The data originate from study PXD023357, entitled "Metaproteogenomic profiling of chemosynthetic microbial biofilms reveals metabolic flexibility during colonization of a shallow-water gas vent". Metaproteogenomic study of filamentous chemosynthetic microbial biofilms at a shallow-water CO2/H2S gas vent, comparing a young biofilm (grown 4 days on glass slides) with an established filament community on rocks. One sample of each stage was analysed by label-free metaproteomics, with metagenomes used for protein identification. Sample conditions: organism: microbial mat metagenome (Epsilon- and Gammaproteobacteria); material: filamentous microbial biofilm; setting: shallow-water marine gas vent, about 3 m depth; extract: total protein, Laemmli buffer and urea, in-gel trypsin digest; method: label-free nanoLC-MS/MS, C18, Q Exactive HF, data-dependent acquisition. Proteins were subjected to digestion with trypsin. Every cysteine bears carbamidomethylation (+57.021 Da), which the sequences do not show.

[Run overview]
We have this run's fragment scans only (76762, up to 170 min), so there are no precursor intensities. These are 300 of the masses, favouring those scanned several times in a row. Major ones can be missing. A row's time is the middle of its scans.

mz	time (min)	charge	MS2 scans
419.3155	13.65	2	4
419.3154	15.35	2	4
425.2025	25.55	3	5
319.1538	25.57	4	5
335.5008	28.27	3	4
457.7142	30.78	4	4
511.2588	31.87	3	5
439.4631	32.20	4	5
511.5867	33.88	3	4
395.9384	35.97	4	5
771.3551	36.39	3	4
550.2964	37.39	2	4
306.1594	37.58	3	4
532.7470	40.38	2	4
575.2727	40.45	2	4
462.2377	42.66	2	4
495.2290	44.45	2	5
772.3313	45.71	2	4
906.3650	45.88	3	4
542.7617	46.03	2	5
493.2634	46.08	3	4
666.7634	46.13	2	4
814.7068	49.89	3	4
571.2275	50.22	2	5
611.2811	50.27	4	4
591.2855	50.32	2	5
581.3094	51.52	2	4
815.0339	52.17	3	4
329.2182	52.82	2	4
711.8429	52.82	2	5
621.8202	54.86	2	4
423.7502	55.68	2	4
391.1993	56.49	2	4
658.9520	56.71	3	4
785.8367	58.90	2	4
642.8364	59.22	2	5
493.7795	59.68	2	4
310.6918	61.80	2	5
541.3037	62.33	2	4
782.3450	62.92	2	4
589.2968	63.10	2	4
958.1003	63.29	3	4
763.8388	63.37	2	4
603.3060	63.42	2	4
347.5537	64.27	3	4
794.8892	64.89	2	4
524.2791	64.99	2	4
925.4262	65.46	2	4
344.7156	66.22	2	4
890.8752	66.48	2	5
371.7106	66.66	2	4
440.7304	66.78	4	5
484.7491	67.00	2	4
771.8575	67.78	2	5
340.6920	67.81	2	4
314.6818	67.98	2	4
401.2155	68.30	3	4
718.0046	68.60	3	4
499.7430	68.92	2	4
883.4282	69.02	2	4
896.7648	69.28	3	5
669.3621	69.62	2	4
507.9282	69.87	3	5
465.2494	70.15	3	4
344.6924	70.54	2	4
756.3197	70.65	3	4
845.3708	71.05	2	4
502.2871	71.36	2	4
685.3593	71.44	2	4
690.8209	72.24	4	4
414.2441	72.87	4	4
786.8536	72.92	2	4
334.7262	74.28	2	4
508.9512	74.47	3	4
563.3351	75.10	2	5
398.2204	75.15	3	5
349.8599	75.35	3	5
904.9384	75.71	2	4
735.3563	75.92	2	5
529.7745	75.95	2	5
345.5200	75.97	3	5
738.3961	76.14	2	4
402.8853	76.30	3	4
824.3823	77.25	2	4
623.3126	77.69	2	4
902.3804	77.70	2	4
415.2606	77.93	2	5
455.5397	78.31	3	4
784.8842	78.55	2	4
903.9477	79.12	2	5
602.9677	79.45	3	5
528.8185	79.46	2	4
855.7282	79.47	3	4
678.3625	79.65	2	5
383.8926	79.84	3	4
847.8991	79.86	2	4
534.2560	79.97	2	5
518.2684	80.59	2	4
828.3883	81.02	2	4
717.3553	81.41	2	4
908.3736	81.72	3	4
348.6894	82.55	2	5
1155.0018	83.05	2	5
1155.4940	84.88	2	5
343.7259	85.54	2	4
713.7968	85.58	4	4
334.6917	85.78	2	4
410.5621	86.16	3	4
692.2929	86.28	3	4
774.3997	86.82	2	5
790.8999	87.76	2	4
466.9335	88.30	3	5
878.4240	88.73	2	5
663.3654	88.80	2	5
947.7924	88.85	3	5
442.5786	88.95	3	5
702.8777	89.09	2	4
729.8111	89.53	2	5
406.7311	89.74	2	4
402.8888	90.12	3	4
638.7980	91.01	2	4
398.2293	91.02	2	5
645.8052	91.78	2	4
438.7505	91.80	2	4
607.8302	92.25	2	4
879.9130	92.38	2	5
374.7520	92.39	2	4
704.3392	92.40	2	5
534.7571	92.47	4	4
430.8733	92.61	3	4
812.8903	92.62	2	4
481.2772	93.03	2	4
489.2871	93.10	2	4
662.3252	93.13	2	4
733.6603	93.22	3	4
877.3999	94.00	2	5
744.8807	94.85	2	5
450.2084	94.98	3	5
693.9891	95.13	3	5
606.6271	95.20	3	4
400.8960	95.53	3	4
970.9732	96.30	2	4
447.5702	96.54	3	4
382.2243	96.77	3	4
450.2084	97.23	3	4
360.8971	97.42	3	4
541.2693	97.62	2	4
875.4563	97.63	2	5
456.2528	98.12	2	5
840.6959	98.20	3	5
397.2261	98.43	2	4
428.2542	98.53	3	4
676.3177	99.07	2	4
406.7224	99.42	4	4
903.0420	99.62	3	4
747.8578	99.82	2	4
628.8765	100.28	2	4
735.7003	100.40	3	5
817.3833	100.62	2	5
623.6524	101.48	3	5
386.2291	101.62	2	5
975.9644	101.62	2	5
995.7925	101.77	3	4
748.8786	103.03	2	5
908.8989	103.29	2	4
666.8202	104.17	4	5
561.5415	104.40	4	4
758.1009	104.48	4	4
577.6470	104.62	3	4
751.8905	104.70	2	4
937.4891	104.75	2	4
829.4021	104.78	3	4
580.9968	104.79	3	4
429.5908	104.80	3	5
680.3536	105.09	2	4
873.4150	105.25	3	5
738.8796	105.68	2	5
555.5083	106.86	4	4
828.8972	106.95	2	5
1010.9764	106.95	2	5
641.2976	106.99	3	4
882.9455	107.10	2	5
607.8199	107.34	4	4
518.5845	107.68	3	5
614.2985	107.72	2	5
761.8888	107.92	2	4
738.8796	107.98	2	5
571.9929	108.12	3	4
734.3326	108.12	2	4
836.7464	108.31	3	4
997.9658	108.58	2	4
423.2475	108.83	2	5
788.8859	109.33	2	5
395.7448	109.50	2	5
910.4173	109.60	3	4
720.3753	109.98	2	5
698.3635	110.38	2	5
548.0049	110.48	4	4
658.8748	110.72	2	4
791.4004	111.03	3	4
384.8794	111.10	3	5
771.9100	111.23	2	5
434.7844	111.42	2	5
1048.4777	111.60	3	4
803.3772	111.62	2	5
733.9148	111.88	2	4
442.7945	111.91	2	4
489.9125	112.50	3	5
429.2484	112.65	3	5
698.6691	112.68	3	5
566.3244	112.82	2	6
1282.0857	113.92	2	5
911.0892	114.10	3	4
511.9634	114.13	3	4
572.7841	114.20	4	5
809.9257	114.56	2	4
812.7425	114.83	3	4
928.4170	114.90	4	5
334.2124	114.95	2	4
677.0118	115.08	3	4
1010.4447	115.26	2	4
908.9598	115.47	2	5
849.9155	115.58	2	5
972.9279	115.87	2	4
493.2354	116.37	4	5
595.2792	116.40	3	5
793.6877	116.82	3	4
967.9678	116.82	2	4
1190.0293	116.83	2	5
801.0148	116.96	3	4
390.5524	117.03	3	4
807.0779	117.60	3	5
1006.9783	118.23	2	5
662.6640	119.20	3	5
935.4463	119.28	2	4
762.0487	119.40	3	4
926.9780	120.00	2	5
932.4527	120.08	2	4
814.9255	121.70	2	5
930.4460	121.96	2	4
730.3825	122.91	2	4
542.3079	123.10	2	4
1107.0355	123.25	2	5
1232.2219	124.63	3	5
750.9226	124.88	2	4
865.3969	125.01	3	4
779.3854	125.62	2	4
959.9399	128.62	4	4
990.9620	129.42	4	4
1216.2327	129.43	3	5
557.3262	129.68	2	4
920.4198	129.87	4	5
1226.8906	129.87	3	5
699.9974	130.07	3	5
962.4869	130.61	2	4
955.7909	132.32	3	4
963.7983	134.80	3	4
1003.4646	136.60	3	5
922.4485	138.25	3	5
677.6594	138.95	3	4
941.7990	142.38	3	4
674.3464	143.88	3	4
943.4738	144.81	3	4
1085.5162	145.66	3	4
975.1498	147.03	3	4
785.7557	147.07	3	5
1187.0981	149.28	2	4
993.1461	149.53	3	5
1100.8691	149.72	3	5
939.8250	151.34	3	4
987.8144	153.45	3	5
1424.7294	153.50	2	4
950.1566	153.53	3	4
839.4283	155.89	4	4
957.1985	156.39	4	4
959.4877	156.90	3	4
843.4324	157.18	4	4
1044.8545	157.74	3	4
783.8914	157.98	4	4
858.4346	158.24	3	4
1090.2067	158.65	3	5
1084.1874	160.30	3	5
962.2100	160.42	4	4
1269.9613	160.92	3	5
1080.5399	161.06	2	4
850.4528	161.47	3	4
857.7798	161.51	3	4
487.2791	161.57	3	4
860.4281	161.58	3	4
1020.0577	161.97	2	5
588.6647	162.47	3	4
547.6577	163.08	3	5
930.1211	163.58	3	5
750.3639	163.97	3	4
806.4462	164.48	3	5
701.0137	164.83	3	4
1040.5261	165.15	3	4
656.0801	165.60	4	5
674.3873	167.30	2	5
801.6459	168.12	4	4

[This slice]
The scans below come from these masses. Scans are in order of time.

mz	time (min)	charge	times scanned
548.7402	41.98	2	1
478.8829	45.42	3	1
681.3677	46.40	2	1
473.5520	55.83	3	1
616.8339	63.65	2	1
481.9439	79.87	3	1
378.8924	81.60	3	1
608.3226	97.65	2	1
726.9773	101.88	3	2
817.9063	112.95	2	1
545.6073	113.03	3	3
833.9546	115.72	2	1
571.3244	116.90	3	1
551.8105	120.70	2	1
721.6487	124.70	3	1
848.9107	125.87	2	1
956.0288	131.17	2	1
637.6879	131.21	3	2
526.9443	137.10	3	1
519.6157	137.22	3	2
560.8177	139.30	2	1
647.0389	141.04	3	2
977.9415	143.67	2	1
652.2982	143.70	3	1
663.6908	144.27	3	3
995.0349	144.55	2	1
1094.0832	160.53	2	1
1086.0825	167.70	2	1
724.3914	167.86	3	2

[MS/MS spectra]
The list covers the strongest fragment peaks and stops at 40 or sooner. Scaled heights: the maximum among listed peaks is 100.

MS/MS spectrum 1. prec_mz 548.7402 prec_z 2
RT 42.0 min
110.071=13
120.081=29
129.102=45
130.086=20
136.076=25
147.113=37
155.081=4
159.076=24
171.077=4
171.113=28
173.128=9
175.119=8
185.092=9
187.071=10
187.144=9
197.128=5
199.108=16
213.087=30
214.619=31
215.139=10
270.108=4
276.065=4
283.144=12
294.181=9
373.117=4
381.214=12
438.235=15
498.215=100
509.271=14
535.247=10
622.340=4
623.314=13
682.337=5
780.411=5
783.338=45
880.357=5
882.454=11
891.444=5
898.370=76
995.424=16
Ion assignments: y9^2 at 498.215, y8 at 898.370, y1-H2O at 129.102, y7 at 783.338, y1 at 147.113, int PD at 213.087, F immonium at 120.081, a2 at 171.113, y1-NH3 at 130.086, b2 at 199.108, y9 at 995.424, y4 at 438.235, y5 at 509.271, y6 at 623.314, y3 at 381.214, y2 at 294.181, int PD-CO at 185.092, y8-H2O at 880.357, int DC at 276.065, int PDC at 373.117
Leading candidate: TPDCNAGSFK, probability 0.99

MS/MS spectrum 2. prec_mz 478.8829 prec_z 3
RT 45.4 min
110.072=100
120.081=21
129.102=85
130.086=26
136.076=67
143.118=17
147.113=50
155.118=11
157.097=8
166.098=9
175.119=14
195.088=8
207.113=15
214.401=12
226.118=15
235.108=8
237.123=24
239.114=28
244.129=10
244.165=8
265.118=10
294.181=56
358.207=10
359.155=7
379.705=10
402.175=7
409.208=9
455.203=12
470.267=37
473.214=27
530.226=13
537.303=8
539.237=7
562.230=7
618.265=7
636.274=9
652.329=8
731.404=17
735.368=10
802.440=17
Ion assignments: H immonium at 110.072, y1-H2O at 129.102, Y immonium at 136.076, y2 at 294.181, y1 at 147.113, b2 at 239.114, b4 at 473.214, y1-NH3 at 130.086, int TY-CO at 237.123, F immonium at 120.081, int YA-CO at 207.113, b4-H2O at 455.203, int TY at 265.118, y6-CH4SO at 735.368, int DK at 244.129, b5 at 636.274, y3 at 409.208, int YA at 235.108, y5 at 652.329, y4 at 537.303, b3 at 402.175, b9-H2O^2 at 562.230, int DKD at 359.155, b5-H2O at 618.265
Leading candidate: HTYAYM[Oxidation]DKDFK, probability 0.99

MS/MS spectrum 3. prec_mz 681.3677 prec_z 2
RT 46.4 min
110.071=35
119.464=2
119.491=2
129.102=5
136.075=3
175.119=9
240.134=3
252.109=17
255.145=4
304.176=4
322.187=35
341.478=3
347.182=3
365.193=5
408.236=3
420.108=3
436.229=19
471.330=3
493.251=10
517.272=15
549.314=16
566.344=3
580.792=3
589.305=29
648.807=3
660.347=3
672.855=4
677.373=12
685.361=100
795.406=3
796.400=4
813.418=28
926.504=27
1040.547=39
Ion assignments: y7 at 685.361, y10 at 1040.547, H immonium at 110.071, b3 at 322.187, y11^2 at 589.305, y8 at 813.418, y9 at 926.504, b4 at 436.229, int HN at 252.109, b5 at 549.314, y5 at 517.272, b6 at 677.373, int HNLQ at 493.251, y1 at 175.119, int LHN at 365.193, y8-NH3 at 796.400, p-NH3^2 at 672.855, b3-H2O at 304.176, y8-H2O at 795.406, b6-NH3 at 660.347, y11-NH3^2 at 580.792, a4 at 408.236
Leading candidate: ALHNLQPAPGSTR, probability 0.99

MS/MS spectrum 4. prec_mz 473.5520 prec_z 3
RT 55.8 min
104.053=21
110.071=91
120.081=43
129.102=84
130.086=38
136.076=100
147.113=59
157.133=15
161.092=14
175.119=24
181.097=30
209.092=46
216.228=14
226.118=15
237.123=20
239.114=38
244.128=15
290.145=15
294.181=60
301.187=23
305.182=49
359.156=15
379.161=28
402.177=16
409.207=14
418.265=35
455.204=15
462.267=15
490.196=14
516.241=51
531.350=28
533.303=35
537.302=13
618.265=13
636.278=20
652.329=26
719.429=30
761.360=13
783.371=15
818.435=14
Against scan 2, this peptide measures about 15.99 Da lighter. The peaks in common include that scan's b2, b3, b5, y1, y2, y3, y4 and y5.
Ion assignments: Y immonium at 136.076, H immonium at 110.071, y1-H2O at 129.102, y2 at 294.181, y1 at 147.113, F immonium at 120.081, b2 at 239.114, y1-NH3 at 130.086, y5 at 652.329, M immonium at 104.053, b5 at 636.278, b3 at 402.177, y6 at 783.371, b4-H2O at 455.204, int DK at 244.128, int DKD at 359.156, y3 at 409.207, int MDKD at 490.196, b5-H2O at 618.265, y4 at 537.302
Leading candidate: HTYAYMDKDFK, probability 0.99

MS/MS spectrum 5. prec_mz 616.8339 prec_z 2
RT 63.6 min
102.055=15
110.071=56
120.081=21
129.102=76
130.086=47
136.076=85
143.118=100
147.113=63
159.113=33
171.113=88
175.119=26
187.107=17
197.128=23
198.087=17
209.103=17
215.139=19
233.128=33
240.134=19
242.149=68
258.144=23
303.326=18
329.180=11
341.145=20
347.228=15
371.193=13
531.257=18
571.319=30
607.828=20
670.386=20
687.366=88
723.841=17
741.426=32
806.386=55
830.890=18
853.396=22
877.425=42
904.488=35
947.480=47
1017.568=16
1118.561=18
Ion assignments: Y immonium at 136.076, y1-H2O at 129.102, y1 at 147.113, H immonium at 110.071, y1-NH3 at 130.086, y8 at 904.488, y7 at 741.426, y5 at 571.319, int AVS at 258.144, y6 at 670.386, p-H2O^2 at 607.828, int AVS-H2O at 240.134, b2-H2O at 198.087, y9 at 1017.568, y3 at 347.228, b3 at 329.180
Leading candidate: QSIYAVSHSLK, probability 0.99

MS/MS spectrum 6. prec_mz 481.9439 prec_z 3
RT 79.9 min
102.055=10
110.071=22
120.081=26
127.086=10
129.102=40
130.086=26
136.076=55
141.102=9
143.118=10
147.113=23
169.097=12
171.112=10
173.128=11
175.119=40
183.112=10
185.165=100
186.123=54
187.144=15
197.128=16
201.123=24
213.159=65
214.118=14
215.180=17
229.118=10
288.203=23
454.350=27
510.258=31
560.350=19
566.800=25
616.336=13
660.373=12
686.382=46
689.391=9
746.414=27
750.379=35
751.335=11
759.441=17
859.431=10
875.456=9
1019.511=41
Ion assignments: a2 at 185.165, b2 at 213.159, y10 at 1019.511, y1 at 175.119, y10^2 at 510.258, y7 at 746.414, y11^2 at 566.800, y5 at 560.350, y12^2 at 616.336, E immonium at 102.055, y6 at 689.391, y8 at 875.456
Leading candidate: VLVLGSEGEGLSKR, probability 0.99

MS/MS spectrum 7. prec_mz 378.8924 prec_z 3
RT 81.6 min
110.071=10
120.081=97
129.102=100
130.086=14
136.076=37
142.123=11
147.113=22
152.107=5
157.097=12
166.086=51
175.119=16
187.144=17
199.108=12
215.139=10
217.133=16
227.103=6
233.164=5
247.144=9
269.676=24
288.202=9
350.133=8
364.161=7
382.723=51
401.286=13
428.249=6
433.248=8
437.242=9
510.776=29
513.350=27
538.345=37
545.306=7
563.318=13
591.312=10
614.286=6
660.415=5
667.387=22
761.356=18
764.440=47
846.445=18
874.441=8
Ion assignments: a2 at 129.102, y6^2 at 382.723, y6 at 764.440, y4 at 538.345, y4^2 at 269.676, y5 at 667.387, int LT-CO at 187.144, y1 at 175.119, y3 at 401.286, int TP at 199.108, b2 at 157.097, H immonium at 110.071, int LT at 215.139, y2 at 288.202, y7^2 at 433.248, int PEH at 364.161, int PE at 227.103
Leading candidate: GVLTPEHIIR, probability 0.99

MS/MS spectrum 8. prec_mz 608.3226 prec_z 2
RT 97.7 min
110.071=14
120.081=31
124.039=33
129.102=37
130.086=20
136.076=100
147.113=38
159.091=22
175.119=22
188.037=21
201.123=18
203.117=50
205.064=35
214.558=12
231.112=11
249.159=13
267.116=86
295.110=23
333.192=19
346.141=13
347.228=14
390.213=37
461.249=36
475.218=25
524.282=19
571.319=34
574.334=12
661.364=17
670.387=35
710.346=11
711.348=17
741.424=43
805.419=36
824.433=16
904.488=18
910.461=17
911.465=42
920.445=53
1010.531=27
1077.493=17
Relative to scan 5, the neutral mass is about 17.02 Da lighter. Recurring here: that scan's y1, y3, y5, y6, y7 and y8.
Ion assignments: Y immonium at 136.076, y7 at 741.424, y1 at 147.113, y1-H2O at 129.102, y6 at 670.387, y5 at 571.319, b4 at 475.218, y1-NH3 at 130.086, y8 at 904.488, H immonium at 110.071, y3 at 347.228
Leading candidate: [Gln->pyro-Glu]-QSIYAVSHSLK, probability 0.99

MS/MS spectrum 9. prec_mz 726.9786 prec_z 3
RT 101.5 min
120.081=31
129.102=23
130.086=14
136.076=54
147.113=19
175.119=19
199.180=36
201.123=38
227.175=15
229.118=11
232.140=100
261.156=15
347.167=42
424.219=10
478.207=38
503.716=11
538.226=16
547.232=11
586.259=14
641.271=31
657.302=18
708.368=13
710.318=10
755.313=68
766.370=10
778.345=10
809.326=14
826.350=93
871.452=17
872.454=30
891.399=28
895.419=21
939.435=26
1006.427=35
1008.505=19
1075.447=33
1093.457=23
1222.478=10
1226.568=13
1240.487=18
Ion assignments: y2 at 232.140, y7 at 826.350, y6 at 755.313, Y immonium at 136.076, y3 at 347.167, y4 at 478.207, b9 at 1006.427, b10-H2O at 1075.447, y5 at 641.271, F immonium at 120.081, b8 at 891.399, y8 at 939.435, b10 at 1093.457, y1 at 175.119, b11 at 1240.487, b6 at 657.302, b10-H2O^2 at 538.226, b5 at 586.259, y7-NH3 at 809.326, b9^2 at 503.716, b10^2 at 547.232, b11-H2O at 1222.478, b7-H2O at 710.318
Leading candidate: AFEHTAAYDSM[Oxidation]IANYMN[Deamidated]GR, probability 0.99

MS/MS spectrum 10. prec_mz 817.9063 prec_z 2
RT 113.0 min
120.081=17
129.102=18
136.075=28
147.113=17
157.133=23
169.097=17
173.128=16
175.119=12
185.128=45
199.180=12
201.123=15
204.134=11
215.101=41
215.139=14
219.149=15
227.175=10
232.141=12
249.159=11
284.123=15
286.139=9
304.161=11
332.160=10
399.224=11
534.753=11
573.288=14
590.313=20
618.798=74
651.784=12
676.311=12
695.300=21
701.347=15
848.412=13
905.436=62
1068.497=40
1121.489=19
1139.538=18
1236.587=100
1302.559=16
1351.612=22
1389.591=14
Ion assignments: y11 at 1236.587, y11^2 at 618.798, y8 at 905.436, b2 at 185.128, int VD at 215.101, y9 at 1068.497, Y immonium at 136.075, a2 at 157.133, y12 at 1351.612, y10 at 1139.538, int PA at 169.097, F immonium at 120.081, y6 at 701.347, int DPA at 284.123, y5 at 573.288, y7 at 848.412, y1 at 175.119, y2 at 232.141, y12^2 at 676.311, y9^2 at 534.753, b4 at 399.224, int PAY at 332.160, int AVD at 286.139
Leading candidate: IAVDPAYGFQGFHGR, probability 0.99

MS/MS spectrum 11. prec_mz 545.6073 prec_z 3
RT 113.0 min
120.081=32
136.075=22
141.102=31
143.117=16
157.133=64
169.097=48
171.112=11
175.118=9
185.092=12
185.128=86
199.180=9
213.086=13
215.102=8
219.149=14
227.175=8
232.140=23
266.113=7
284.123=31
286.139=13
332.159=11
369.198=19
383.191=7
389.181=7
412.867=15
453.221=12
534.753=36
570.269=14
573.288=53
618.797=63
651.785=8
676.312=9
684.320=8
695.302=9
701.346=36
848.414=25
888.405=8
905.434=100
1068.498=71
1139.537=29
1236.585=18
Same neutral mass as scan 10, at another charge and at about the same time. The peaks in common include that scan's y7, y8, y9, y9^2, y10, y11, y11^2 and y12^2.
Ion assignments: y8 at 905.434, b2 at 185.128, y9 at 1068.498, a2 at 157.133, y11^2 at 618.797, y5 at 573.288, int PA at 169.097, y6 at 701.346, y9^2 at 534.753, F immonium at 120.081, int DPA at 284.123, int PA-CO at 141.102, y10 at 1139.537, y7 at 848.414, y2 at 232.140, Y immonium at 136.075, y3 at 369.198, y11 at 1236.585, int AV-CO at 143.117, y10^2 at 570.269, int AVD at 286.139, int DP at 213.086, y8^2 at 453.221, int DP-CO at 185.092, int AV at 171.112, int PAY at 332.159, y12^2 at 676.312, y1 at 175.118, y8-NH3 at 888.405, y6-NH3 at 684.320, int VD at 215.102, int PAYG at 389.181, int AVDP at 383.191
Leading candidate: IAVDPAYGFQGFHGR, probability 0.99

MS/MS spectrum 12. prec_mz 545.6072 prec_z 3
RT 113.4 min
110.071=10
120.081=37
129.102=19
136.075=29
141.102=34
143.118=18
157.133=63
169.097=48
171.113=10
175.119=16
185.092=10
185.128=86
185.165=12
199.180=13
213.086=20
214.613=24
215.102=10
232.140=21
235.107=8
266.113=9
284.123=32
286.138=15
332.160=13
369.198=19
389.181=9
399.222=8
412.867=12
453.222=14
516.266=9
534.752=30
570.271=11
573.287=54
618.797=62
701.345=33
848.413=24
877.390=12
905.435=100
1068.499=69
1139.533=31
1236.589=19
The same precursor as scan 11 and at about the same time. Recurring here: scan 11's y8, y8^2, y9, y9^2, y10, y10^2, y11 and y11^2.
Ion assignments: y8 at 905.435, b2 at 185.128, y9 at 1068.499, a2 at 157.133, y11^2 at 618.797, y5 at 573.287, int PA at 169.097, F immonium at 120.081, int PA-CO at 141.102, y6 at 701.345, int DPA at 284.123, y10 at 1139.533, y9^2 at 534.752, Y immonium at 136.075, y7 at 848.413, y2 at 232.140, int DP at 213.086, y3 at 369.198, y11 at 1236.589, int AV-CO at 143.118, y1 at 175.119, int AVD at 286.138, y8^2 at 453.222, int PAY at 332.160, y10^2 at 570.271, H immonium at 110.071, int AV at 171.113, int DP-CO at 185.092, int VD at 215.102, y4 at 516.266, int PAYG at 389.181, b4 at 399.222, int AY at 235.107
Leading candidate: IAVDPAYGFQGFHGR, probability 0.99

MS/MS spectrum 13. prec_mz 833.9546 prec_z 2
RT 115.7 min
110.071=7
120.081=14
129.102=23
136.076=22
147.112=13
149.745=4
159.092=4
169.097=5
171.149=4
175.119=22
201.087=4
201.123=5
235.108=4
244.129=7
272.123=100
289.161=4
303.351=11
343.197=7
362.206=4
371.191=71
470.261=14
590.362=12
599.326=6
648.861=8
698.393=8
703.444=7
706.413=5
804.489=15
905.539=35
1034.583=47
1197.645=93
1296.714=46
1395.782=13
Ion assignments: b3 at 272.123, y10 at 1197.645, b4 at 371.191, y9 at 1034.583, y11 at 1296.714, y8 at 905.539, Y immonium at 136.076, y1 at 175.119, y7 at 804.489, b5 at 470.261, y12 at 1395.782, y5 at 590.362, y11^2 at 648.861, y12^2 at 698.393, y6 at 703.444, a4 at 343.197, a3 at 244.129, y10^2 at 599.326, int IS at 201.123, int VVY at 362.206
Leading candidate: DGVVVYT[Formyl]TTISSLKR, probability 0.90

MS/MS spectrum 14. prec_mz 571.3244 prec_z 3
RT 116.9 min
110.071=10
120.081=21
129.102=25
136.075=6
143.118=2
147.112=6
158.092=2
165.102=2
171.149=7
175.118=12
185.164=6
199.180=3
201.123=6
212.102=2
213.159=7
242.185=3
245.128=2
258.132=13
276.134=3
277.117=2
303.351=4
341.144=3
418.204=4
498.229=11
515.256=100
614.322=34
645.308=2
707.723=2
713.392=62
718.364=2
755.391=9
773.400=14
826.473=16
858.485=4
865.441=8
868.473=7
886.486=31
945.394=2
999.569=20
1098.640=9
Ion assignments: y4 at 515.256, y6 at 713.392, y5 at 614.322, b8 at 886.486, b9 at 999.569, y7 at 826.473, b7 at 773.400, y4^2 at 258.132, y1 at 175.118, y4-NH3 at 498.229, b10 at 1098.640, b7-H2O at 755.391, int IV at 213.159, b8-H2O at 868.473, int IV-CO at 185.164, int SI at 201.123, y3 at 418.204, a8 at 858.485, int PNE at 341.144, b2 at 242.185, int PN at 212.102, y1-NH3 at 158.092
Leading candidate: LKLESDSIIVVPNER, probability 0.98

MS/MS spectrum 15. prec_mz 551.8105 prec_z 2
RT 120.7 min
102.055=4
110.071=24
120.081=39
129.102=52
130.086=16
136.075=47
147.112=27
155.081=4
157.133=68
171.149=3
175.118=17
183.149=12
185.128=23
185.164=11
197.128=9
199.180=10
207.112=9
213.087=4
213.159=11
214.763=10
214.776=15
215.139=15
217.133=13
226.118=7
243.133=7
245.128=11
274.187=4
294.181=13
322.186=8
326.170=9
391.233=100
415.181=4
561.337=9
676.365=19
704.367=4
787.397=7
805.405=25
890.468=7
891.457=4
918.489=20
Ion assignments: none made
Leading candidate: unassigned

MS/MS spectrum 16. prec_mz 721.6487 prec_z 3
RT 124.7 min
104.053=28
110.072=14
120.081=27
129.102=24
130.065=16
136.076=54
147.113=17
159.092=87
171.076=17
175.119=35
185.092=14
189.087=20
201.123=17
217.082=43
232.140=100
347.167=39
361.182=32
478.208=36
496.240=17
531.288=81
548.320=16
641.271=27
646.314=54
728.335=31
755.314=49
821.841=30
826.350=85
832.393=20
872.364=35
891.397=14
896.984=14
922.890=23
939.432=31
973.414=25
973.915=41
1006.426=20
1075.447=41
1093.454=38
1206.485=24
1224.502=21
Against scan 9, this peptide measures about 15.99 Da lighter. Recurring here: that scan's y1, y2, y3, y4, y5, y6, y7 and y8. Shifted by that mass: scan 9's b11 to 1224.502.
Ion assignments: y2 at 232.140, y7 at 826.350, Y immonium at 136.076, y6 at 755.314, b10-H2O at 1075.447, y3 at 347.167, b10 at 1093.454, y4 at 478.208, y1 at 175.119, y8 at 939.432, b7 at 728.335, M immonium at 104.053, F immonium at 120.081, y5 at 641.271, b11-H2O at 1206.485, b11 at 1224.502, b9 at 1006.426, b8 at 891.397, H immonium at 110.072
Leading candidate: AFEHTAAYDSMIANYMN[Deamidated]GR, probability 0.99

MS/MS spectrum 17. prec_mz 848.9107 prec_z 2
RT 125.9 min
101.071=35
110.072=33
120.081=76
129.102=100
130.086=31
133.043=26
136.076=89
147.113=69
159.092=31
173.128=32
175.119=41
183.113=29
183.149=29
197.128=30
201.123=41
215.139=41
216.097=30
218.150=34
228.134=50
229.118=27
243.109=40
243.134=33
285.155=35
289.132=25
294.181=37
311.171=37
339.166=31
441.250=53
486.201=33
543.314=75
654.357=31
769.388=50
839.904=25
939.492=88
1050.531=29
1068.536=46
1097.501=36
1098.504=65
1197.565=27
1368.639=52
Ion assignments: y1-H2O at 129.102, y8 at 939.492, F immonium at 120.081, y1 at 147.113, y3 at 441.250, y12 at 1368.639, y6 at 769.388, y9 at 1068.536, b2 at 201.123, y2 at 294.181, b3-H2O at 311.171, Q immonium at 101.071, a2 at 173.128, y1-NH3 at 130.086, y5 at 654.357, int SQ at 216.097, y9-H2O at 1050.531, b2-H2O at 183.113, int ID at 229.118, y10 at 1197.565, p-H2O^2 at 839.904
Leading candidate: ISQGNEEGIDNVFFK, probability 0.99

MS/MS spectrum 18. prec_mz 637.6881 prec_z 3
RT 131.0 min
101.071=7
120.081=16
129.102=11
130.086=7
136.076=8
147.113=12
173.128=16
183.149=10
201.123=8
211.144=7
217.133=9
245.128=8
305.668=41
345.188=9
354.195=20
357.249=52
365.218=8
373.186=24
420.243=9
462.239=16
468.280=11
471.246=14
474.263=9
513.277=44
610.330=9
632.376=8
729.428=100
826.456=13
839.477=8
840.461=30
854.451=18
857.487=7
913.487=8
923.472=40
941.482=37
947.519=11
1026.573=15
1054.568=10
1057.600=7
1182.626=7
Ion assignments: y6 at 729.428, y3 at 357.249, b5 at 513.277, b6^2 at 305.668, b9-H2O at 923.472, b9 at 941.482, y7-NH3 at 840.461, int QPF at 373.186, b7^2 at 354.195, b8 at 854.451, int SI-CO at 173.128, F immonium at 120.081, b9-H2O^2 at 462.239, a10 at 1026.573, b9^2 at 471.246, a8 at 826.456, y1 at 147.113, y1-H2O at 129.102, y4-NH3 at 468.280, b10 at 1054.568, int PI-CO at 183.149, b3 at 345.188, b6 at 610.330, int PF-CO at 217.133, y6^2 at 365.218, int PF at 245.128, y5 at 632.376, int SI at 201.123, a9 at 913.487, y9 at 1057.600, Q immonium at 101.071, y1-NH3 at 130.086, y7 at 857.487, int PI at 211.144, b11 at 1182.626
Leading candidate: TSRPAPPFSIQPFQPIK, probability 0.99

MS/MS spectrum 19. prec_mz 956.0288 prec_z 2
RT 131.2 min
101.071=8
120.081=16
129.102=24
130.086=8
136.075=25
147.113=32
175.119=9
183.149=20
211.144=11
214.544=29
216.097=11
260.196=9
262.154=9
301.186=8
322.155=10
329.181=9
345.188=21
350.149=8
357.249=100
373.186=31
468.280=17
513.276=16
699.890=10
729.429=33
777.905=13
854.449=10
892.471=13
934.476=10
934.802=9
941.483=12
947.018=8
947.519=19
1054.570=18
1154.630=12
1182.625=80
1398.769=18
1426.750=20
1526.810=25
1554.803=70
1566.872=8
Same neutral mass as scan 18, in a different charge state and at about the same time. The peaks in common include scan 18's b5, b8, b9, b10, b11, y1, y3 and y6.
Ion assignments: y3 at 357.249, b11 at 1182.625, b14 at 1554.803, y6 at 729.429, y1 at 147.113, int QPF at 373.186, a14 at 1526.810, y1-H2O at 129.102, b3 at 345.188, b13 at 1426.750, int PI-CO at 183.149, p-NH3^2 at 947.519, y12 at 1398.769, b10 at 1054.570, y4-NH3 at 468.280, F immonium at 120.081, b5 at 513.276, b14^2 at 777.905, a11 at 1154.630, b9 at 941.483, int PI at 211.144, b8 at 854.449, y12^2 at 699.890, int SIQ at 329.181, y2 at 260.196, y14 at 1566.872, y1-NH3 at 130.086, p-H2O^2 at 947.018, Q immonium at 101.071
Leading candidate: TSRPAPPFSIQPFQPIK, probability 0.99

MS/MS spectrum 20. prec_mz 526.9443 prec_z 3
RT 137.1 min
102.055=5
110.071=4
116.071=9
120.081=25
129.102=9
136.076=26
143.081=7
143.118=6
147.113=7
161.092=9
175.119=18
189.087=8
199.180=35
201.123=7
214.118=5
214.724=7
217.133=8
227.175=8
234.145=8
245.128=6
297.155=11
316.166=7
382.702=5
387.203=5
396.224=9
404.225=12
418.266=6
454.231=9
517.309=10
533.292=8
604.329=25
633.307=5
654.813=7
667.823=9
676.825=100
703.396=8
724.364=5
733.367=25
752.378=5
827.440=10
Ion assignments: y11^2 at 676.825, a2 at 199.180, Y immonium at 136.076, F immonium at 120.081, y12^2 at 733.367, y1 at 175.119, y3 at 404.225, y4 at 517.309, y6 at 827.440, int ST-CO at 161.092, y11-H2O^2 at 667.823, int ST at 189.087, b2 at 227.175, int IS at 201.123, y10^2 at 633.307, y12-H2O^2 at 724.364, b7 at 752.378
Leading candidate: IISTISDYFLTQR and a sodium ion in place of a proton (+21.982 Da), position not fixed by the fragments, probability 0.90

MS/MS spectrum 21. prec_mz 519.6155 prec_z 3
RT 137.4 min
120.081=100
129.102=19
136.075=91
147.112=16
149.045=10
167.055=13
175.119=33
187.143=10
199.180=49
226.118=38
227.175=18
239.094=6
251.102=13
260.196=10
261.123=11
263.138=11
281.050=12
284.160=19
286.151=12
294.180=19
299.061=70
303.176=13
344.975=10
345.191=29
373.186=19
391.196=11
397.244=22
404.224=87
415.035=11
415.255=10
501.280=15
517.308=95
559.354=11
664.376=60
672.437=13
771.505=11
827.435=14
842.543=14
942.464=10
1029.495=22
Compared with scan 20, the neutral mass is about 21.99 Da lighter. Shared peaks include that scan's b2, y1, y3, y4 and y6.
Ion assignments: F immonium at 120.081, y4 at 517.308, Y immonium at 136.075, y3 at 404.224, y5 at 664.376, a2 at 199.180, y1 at 175.119, b4-H2O at 397.244, y8 at 1029.495, b2 at 227.175, y6 at 827.435, y2 at 303.176, y2-NH3 at 286.151, b4 at 415.255, y7 at 942.464
Leading candidate: IISTISDYFLTQR, probability 0.99

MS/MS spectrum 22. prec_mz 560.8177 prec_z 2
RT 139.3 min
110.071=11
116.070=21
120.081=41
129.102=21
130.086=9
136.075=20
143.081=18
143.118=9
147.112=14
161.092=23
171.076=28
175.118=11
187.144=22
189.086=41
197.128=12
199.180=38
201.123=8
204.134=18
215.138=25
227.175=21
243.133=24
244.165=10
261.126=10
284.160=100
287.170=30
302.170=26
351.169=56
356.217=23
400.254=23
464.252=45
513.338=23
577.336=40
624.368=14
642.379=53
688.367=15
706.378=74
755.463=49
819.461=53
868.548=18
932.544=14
Ion assignments: b3-H2O at 284.160, y6 at 706.378, y3 at 351.169, y7 at 819.461, y6-CH4SO at 642.379, y7-CH4SO at 755.463, y4 at 464.252, b2 at 189.086, y5 at 577.336, int LL-CO at 199.180, y3-CH4SO at 287.170, b2-H2O at 171.076, b3 at 302.170, int TL at 215.138, int LE at 243.133, y4-CH4SO at 400.254, a2 at 161.092, y5-CH4SO at 513.338, int LLE at 356.217, int TL-CO at 187.144, int LL at 227.175, y1-H2O at 129.102, y8-CH4SO at 868.548, y2 at 204.134, y6-H2O at 688.367, y1 at 147.112, y8 at 932.544, int TL-H2O at 197.128, int IM[Oxidation] at 261.126, y1-NH3 at 130.086
Leading candidate: STLLEIIM[Oxidation]GK, probability 0.99

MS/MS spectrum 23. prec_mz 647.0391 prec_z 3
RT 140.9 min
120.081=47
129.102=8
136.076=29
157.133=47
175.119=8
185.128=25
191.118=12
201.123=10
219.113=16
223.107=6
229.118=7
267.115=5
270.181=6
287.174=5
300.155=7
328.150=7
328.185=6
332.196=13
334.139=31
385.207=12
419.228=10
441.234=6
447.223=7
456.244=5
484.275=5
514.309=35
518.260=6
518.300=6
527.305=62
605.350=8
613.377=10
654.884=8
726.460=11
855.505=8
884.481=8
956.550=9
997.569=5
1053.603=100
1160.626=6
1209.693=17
Ion assignments: y9 at 1053.603, y9^2 at 527.305, a2 at 157.133, F immonium at 120.081, y4 at 514.309, int FAD at 334.139, b2 at 185.128, y11 at 1209.693, int FA at 219.113, b3 at 332.196, int DIVG at 385.207, int FA-CO at 191.118, y6 at 726.460, y5 at 613.377, int DI-CO at 201.123, y8 at 956.550, y7 at 855.505, y1 at 175.119, y11^2 at 605.350, y12^2 at 654.884, int DI at 229.118, int ADI at 300.155, int IFAD at 447.223, int PTE at 328.150, int DIV at 328.185, b5 at 518.260, int PTEL at 441.234, int IVG at 270.181, y9-H2O^2 at 518.300
Leading candidate: AIFADIVGVPTELVPNKR, probability 0.99

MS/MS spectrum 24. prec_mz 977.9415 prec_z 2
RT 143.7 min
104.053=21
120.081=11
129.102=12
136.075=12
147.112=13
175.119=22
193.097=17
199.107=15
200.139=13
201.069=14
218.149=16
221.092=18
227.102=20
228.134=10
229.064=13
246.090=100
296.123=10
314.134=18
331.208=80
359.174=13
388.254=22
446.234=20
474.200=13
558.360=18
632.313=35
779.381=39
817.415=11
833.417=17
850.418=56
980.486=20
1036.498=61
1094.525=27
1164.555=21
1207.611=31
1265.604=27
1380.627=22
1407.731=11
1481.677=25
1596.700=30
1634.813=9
Ion assignments: b2 at 246.090, y3 at 331.208, y8 at 1036.498, y7 at 850.418, y6 at 779.381, y5 at 632.313, y13 at 1596.700, y10 at 1265.604, y12 at 1481.677, y11 at 1380.627, y1 at 175.119, M immonium at 104.053, y9 at 1164.555, y4 at 446.234, b2-NH3 at 229.064, b4 at 474.200, b3 at 359.174, int NI-CO at 200.139, F immonium at 120.081, int NI at 228.134
Leading candidate: MNIDTDTQWAFWDGVR, probability 0.99
Probably mixed in: GYTPESILNFCDGIGIAK [z=2] - y1 at 147.112, y2 at 218.149, b2 at 221.092, y4 at 388.254, y6 at 558.360, y8 at 833.417, y9 at 980.486, y10 at 1094.525, y11 at 1207.611, y13 at 1407.731

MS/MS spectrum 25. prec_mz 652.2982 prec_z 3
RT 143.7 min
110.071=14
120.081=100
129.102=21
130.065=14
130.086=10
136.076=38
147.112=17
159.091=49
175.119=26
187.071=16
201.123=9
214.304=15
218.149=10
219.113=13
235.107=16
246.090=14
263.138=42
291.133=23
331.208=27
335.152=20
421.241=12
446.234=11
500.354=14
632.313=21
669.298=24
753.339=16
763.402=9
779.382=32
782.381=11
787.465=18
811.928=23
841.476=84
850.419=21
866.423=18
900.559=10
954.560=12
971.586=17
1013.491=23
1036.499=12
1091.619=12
The same neutral mass as scan 24, in a different charge state and at about the same time. Recurring here: that scan's b2, y1, y3, y4, y5, y6, y7 and y8.
Ion assignments: F immonium at 120.081, W immonium at 159.091, y6 at 779.382, y3 at 331.208, y1 at 175.119, y5 at 632.313, y7 at 850.419, b2 at 246.090, y8 at 1036.499, y4 at 446.234
Leading candidate: MNIDTDTQWAFWDGVR, probability 0.99

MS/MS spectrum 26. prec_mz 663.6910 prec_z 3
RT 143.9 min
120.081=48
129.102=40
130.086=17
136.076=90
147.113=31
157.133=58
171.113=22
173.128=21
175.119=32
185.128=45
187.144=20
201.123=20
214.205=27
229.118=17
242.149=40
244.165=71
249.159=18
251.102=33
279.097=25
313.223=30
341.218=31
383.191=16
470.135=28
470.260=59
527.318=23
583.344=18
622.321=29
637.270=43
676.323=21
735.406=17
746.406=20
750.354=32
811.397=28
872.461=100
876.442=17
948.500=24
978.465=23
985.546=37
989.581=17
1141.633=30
Ion assignments: a2 at 157.133, b2 at 185.128, y1-H2O at 129.102, y1 at 147.113, y5 at 622.321, b6 at 527.318, y1-NH3 at 130.086, y6 at 735.406
Leading candidate: IAIGTAIQLDEELTM[Oxidation]QVK, probability 0.90

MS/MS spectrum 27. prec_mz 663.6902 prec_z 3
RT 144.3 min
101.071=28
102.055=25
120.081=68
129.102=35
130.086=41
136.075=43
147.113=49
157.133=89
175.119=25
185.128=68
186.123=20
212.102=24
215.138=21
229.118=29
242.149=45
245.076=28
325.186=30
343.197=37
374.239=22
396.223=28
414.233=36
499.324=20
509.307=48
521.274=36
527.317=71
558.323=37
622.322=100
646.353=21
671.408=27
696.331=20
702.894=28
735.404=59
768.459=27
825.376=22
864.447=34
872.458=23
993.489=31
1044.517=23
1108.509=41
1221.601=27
The same precursor as scan 26 and at about the same time. Recurring here: that scan's b2, b6, y1, y5 and y6.
Ion assignments: y5 at 622.322, a2 at 157.133, b6 at 527.317, b2 at 185.128, y6 at 735.404, y1 at 147.113, b6-H2O at 509.307, int IQ at 242.149, y9 at 1108.509, y1-NH3 at 130.086, int AIGT at 343.197, y5-CH4SO at 558.323, y4 at 521.274, int TAIQ at 414.233, y1-H2O at 129.102, y7 at 864.447, y8 at 993.489, int LD at 229.118, Q immonium at 101.071, int DE at 245.076, b8 at 768.459, y10 at 1221.601, y6-CH4SO at 671.408, E immonium at 102.055, y9-CH4SO at 1044.517, y3 at 374.239, int LT at 215.138, a6 at 499.324
Leading candidate: IAIGTAIQLDEELTM[Oxidation]QVK, probability 0.99

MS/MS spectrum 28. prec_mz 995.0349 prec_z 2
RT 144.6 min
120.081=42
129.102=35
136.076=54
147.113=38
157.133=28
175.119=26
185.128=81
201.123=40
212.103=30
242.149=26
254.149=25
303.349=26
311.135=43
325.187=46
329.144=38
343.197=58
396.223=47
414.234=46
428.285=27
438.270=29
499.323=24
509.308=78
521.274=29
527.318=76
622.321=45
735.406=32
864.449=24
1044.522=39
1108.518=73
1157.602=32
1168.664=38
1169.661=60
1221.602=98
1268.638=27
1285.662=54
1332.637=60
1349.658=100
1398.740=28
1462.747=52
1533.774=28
Same neutral mass as scan 26, in a different charge state. Recurring here: that scan's b2, b6, y1, y5 and y6.
Ion assignments: y11 at 1349.658, y10 at 1221.602, b2 at 185.128, b6-H2O at 509.308, b6 at 527.318, y9 at 1108.518, y11-NH3 at 1332.637, int AIGT at 343.197, y11-CH4SO at 1285.662, y12 at 1462.747, int TAIQ at 414.234, y5 at 622.321, y9-CH4SO at 1044.522, y1 at 147.113, y1-H2O at 129.102, y10-CH4SO at 1157.602, y6 at 735.406, b5-H2O at 438.270, y4 at 521.274, y12-CH4SO at 1398.740, y13 at 1533.774, a2 at 157.133, int IQ at 242.149, y7 at 864.449, a6 at 499.323
Leading candidate: IAIGTAIQLDEELTM[Oxidation]QVK, probability 0.99

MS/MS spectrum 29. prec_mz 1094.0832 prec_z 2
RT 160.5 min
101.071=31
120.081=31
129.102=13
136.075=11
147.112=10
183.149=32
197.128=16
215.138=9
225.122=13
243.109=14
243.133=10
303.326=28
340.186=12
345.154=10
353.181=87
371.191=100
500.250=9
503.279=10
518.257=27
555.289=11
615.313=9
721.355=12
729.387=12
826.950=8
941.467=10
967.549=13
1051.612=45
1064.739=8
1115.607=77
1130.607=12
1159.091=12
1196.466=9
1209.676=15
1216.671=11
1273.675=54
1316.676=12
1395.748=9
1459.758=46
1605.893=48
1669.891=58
Ion assignments: b3 at 371.191, b3-H2O at 353.181, y10 at 1115.607, y15 at 1669.891, y12 at 1273.675, y15-CH4SO at 1605.893, y13 at 1459.758, y10-CH4SO at 1051.612, Q immonium at 101.071, F immonium at 120.081, b4 at 518.257, y12-CH4SO at 1209.676, b2-H2O at 225.122, y1-H2O at 129.102, y6 at 721.355, int PIWGT at 555.289, y11 at 1216.671, y4 at 503.279, int WGT at 345.154, y1 at 147.112, b2 at 243.133, b4-H2O at 500.250, a2 at 215.138, b5 at 615.313
Leading candidate: ELQFPIWGTPLALAM[Oxidation]IENK, probability 0.99

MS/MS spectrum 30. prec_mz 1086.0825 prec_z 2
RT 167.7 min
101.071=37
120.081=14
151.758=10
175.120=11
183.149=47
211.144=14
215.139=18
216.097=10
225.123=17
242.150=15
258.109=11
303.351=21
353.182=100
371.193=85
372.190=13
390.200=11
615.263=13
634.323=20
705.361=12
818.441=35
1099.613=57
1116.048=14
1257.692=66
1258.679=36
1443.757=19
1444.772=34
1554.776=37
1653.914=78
Against scan 29, the neutral mass is about 16.00 Da lighter. Recurring here: that scan's b3. Shifted by that mass: scan 29's y6 to 705.361, y10 to 1099.613, y12 to 1257.692, y13 to 1443.757, y15 to 1653.914.
Ion assignments: b3-H2O at 353.182, b3 at 371.193, y15 at 1653.914, y12 at 1257.692, y10 at 1099.613, int PI-CO at 183.149, Q immonium at 101.071, y7 at 818.441, y5 at 634.323, y13 at 1443.757, a2 at 215.139, b2-H2O at 225.123, int LQ at 242.150, int PI at 211.144, F immonium at 120.081, y3-H2O at 372.190, y6 at 705.361, y3 at 390.200
Leading candidate: ELQFPIWGTPLALAMIENK, probability 0.99

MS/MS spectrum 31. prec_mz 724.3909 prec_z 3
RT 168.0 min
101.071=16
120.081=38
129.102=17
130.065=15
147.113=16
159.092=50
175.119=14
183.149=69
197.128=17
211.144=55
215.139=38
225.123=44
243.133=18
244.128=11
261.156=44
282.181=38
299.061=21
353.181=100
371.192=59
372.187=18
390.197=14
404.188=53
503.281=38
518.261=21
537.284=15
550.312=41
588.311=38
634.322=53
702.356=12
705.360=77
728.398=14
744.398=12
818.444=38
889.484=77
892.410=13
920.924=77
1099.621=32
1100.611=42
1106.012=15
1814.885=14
Same neutral mass as scan 30, at another charge and at about the same time. Recurring here: that scan's b3, y3, y5, y6, y7 and y10.
Ion assignments: y6^2 at 353.181, y8 at 889.484, y6 at 705.360, int PI-CO at 183.149, b3 at 371.192, int PI at 211.144, y5 at 634.322, W immonium at 159.092, b2-H2O at 225.123, y2 at 261.156, y10^2 at 550.312, a2 at 215.139, F immonium at 120.081, y7 at 818.444, int PLA at 282.181, y4 at 503.281, y10 at 1099.621, b4 at 518.261, y3-H2O at 372.187, b2 at 243.133, y1-H2O at 129.102, y1 at 147.113, Q immonium at 101.071, b6 at 728.398, y3 at 390.197, y2-NH3 at 244.128
Leading candidate: ELQFPIWGTPLALAMIENK, probability 0.99

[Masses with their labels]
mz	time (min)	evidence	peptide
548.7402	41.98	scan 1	TPDCNAGSFK
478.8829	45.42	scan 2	HTYAYM[Oxidation]DKDFK
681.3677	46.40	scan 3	ALHNLQPAPGSTR
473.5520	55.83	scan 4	HTYAYMDKDFK
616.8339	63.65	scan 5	QSIYAVSHSLK
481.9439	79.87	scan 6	VLVLGSEGEGLSKR
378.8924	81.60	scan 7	GVLTPEHIIR
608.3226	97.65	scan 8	[Gln->pyro-Glu]-QSIYAVSHSLK
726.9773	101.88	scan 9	AFEHTAAYDSM[Oxidation]IANYMN[Deamidated]GR
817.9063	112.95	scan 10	IAVDPAYGFQGFHGR
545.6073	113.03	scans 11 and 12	IAVDPAYGFQGFHGR
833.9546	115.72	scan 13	DGVVVYT[Formyl]TTISSLKR
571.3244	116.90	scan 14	LKLESDSIIVVPNER
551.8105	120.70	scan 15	unlabelled
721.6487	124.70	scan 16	AFEHTAAYDSMIANYMN[Deamidated]GR
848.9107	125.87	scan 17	ISQGNEEGIDNVFFK
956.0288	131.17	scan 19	TSRPAPPFSIQPFQPIK
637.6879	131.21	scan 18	TSRPAPPFSIQPFQPIK
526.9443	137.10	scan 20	IISTISDYFLTQR plus a sodium ion in place of a proton (+21.982 Da), site not determined
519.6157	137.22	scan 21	IISTISDYFLTQR
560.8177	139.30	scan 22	STLLEIIM[Oxidation]GK
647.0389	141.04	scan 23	AIFADIVGVPTELVPNKR
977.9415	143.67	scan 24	MNIDTDTQWAFWDGVR
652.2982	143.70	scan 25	MNIDTDTQWAFWDGVR
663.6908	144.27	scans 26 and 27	IAIGTAIQLDEELTM[Oxidation]QVK
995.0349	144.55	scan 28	IAIGTAIQLDEELTM[Oxidation]QVK
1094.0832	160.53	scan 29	ELQFPIWGTPLALAM[Oxidation]IENK
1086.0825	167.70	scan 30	ELQFPIWGTPLALAMIENK
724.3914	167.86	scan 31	ELQFPIWGTPLALAMIENK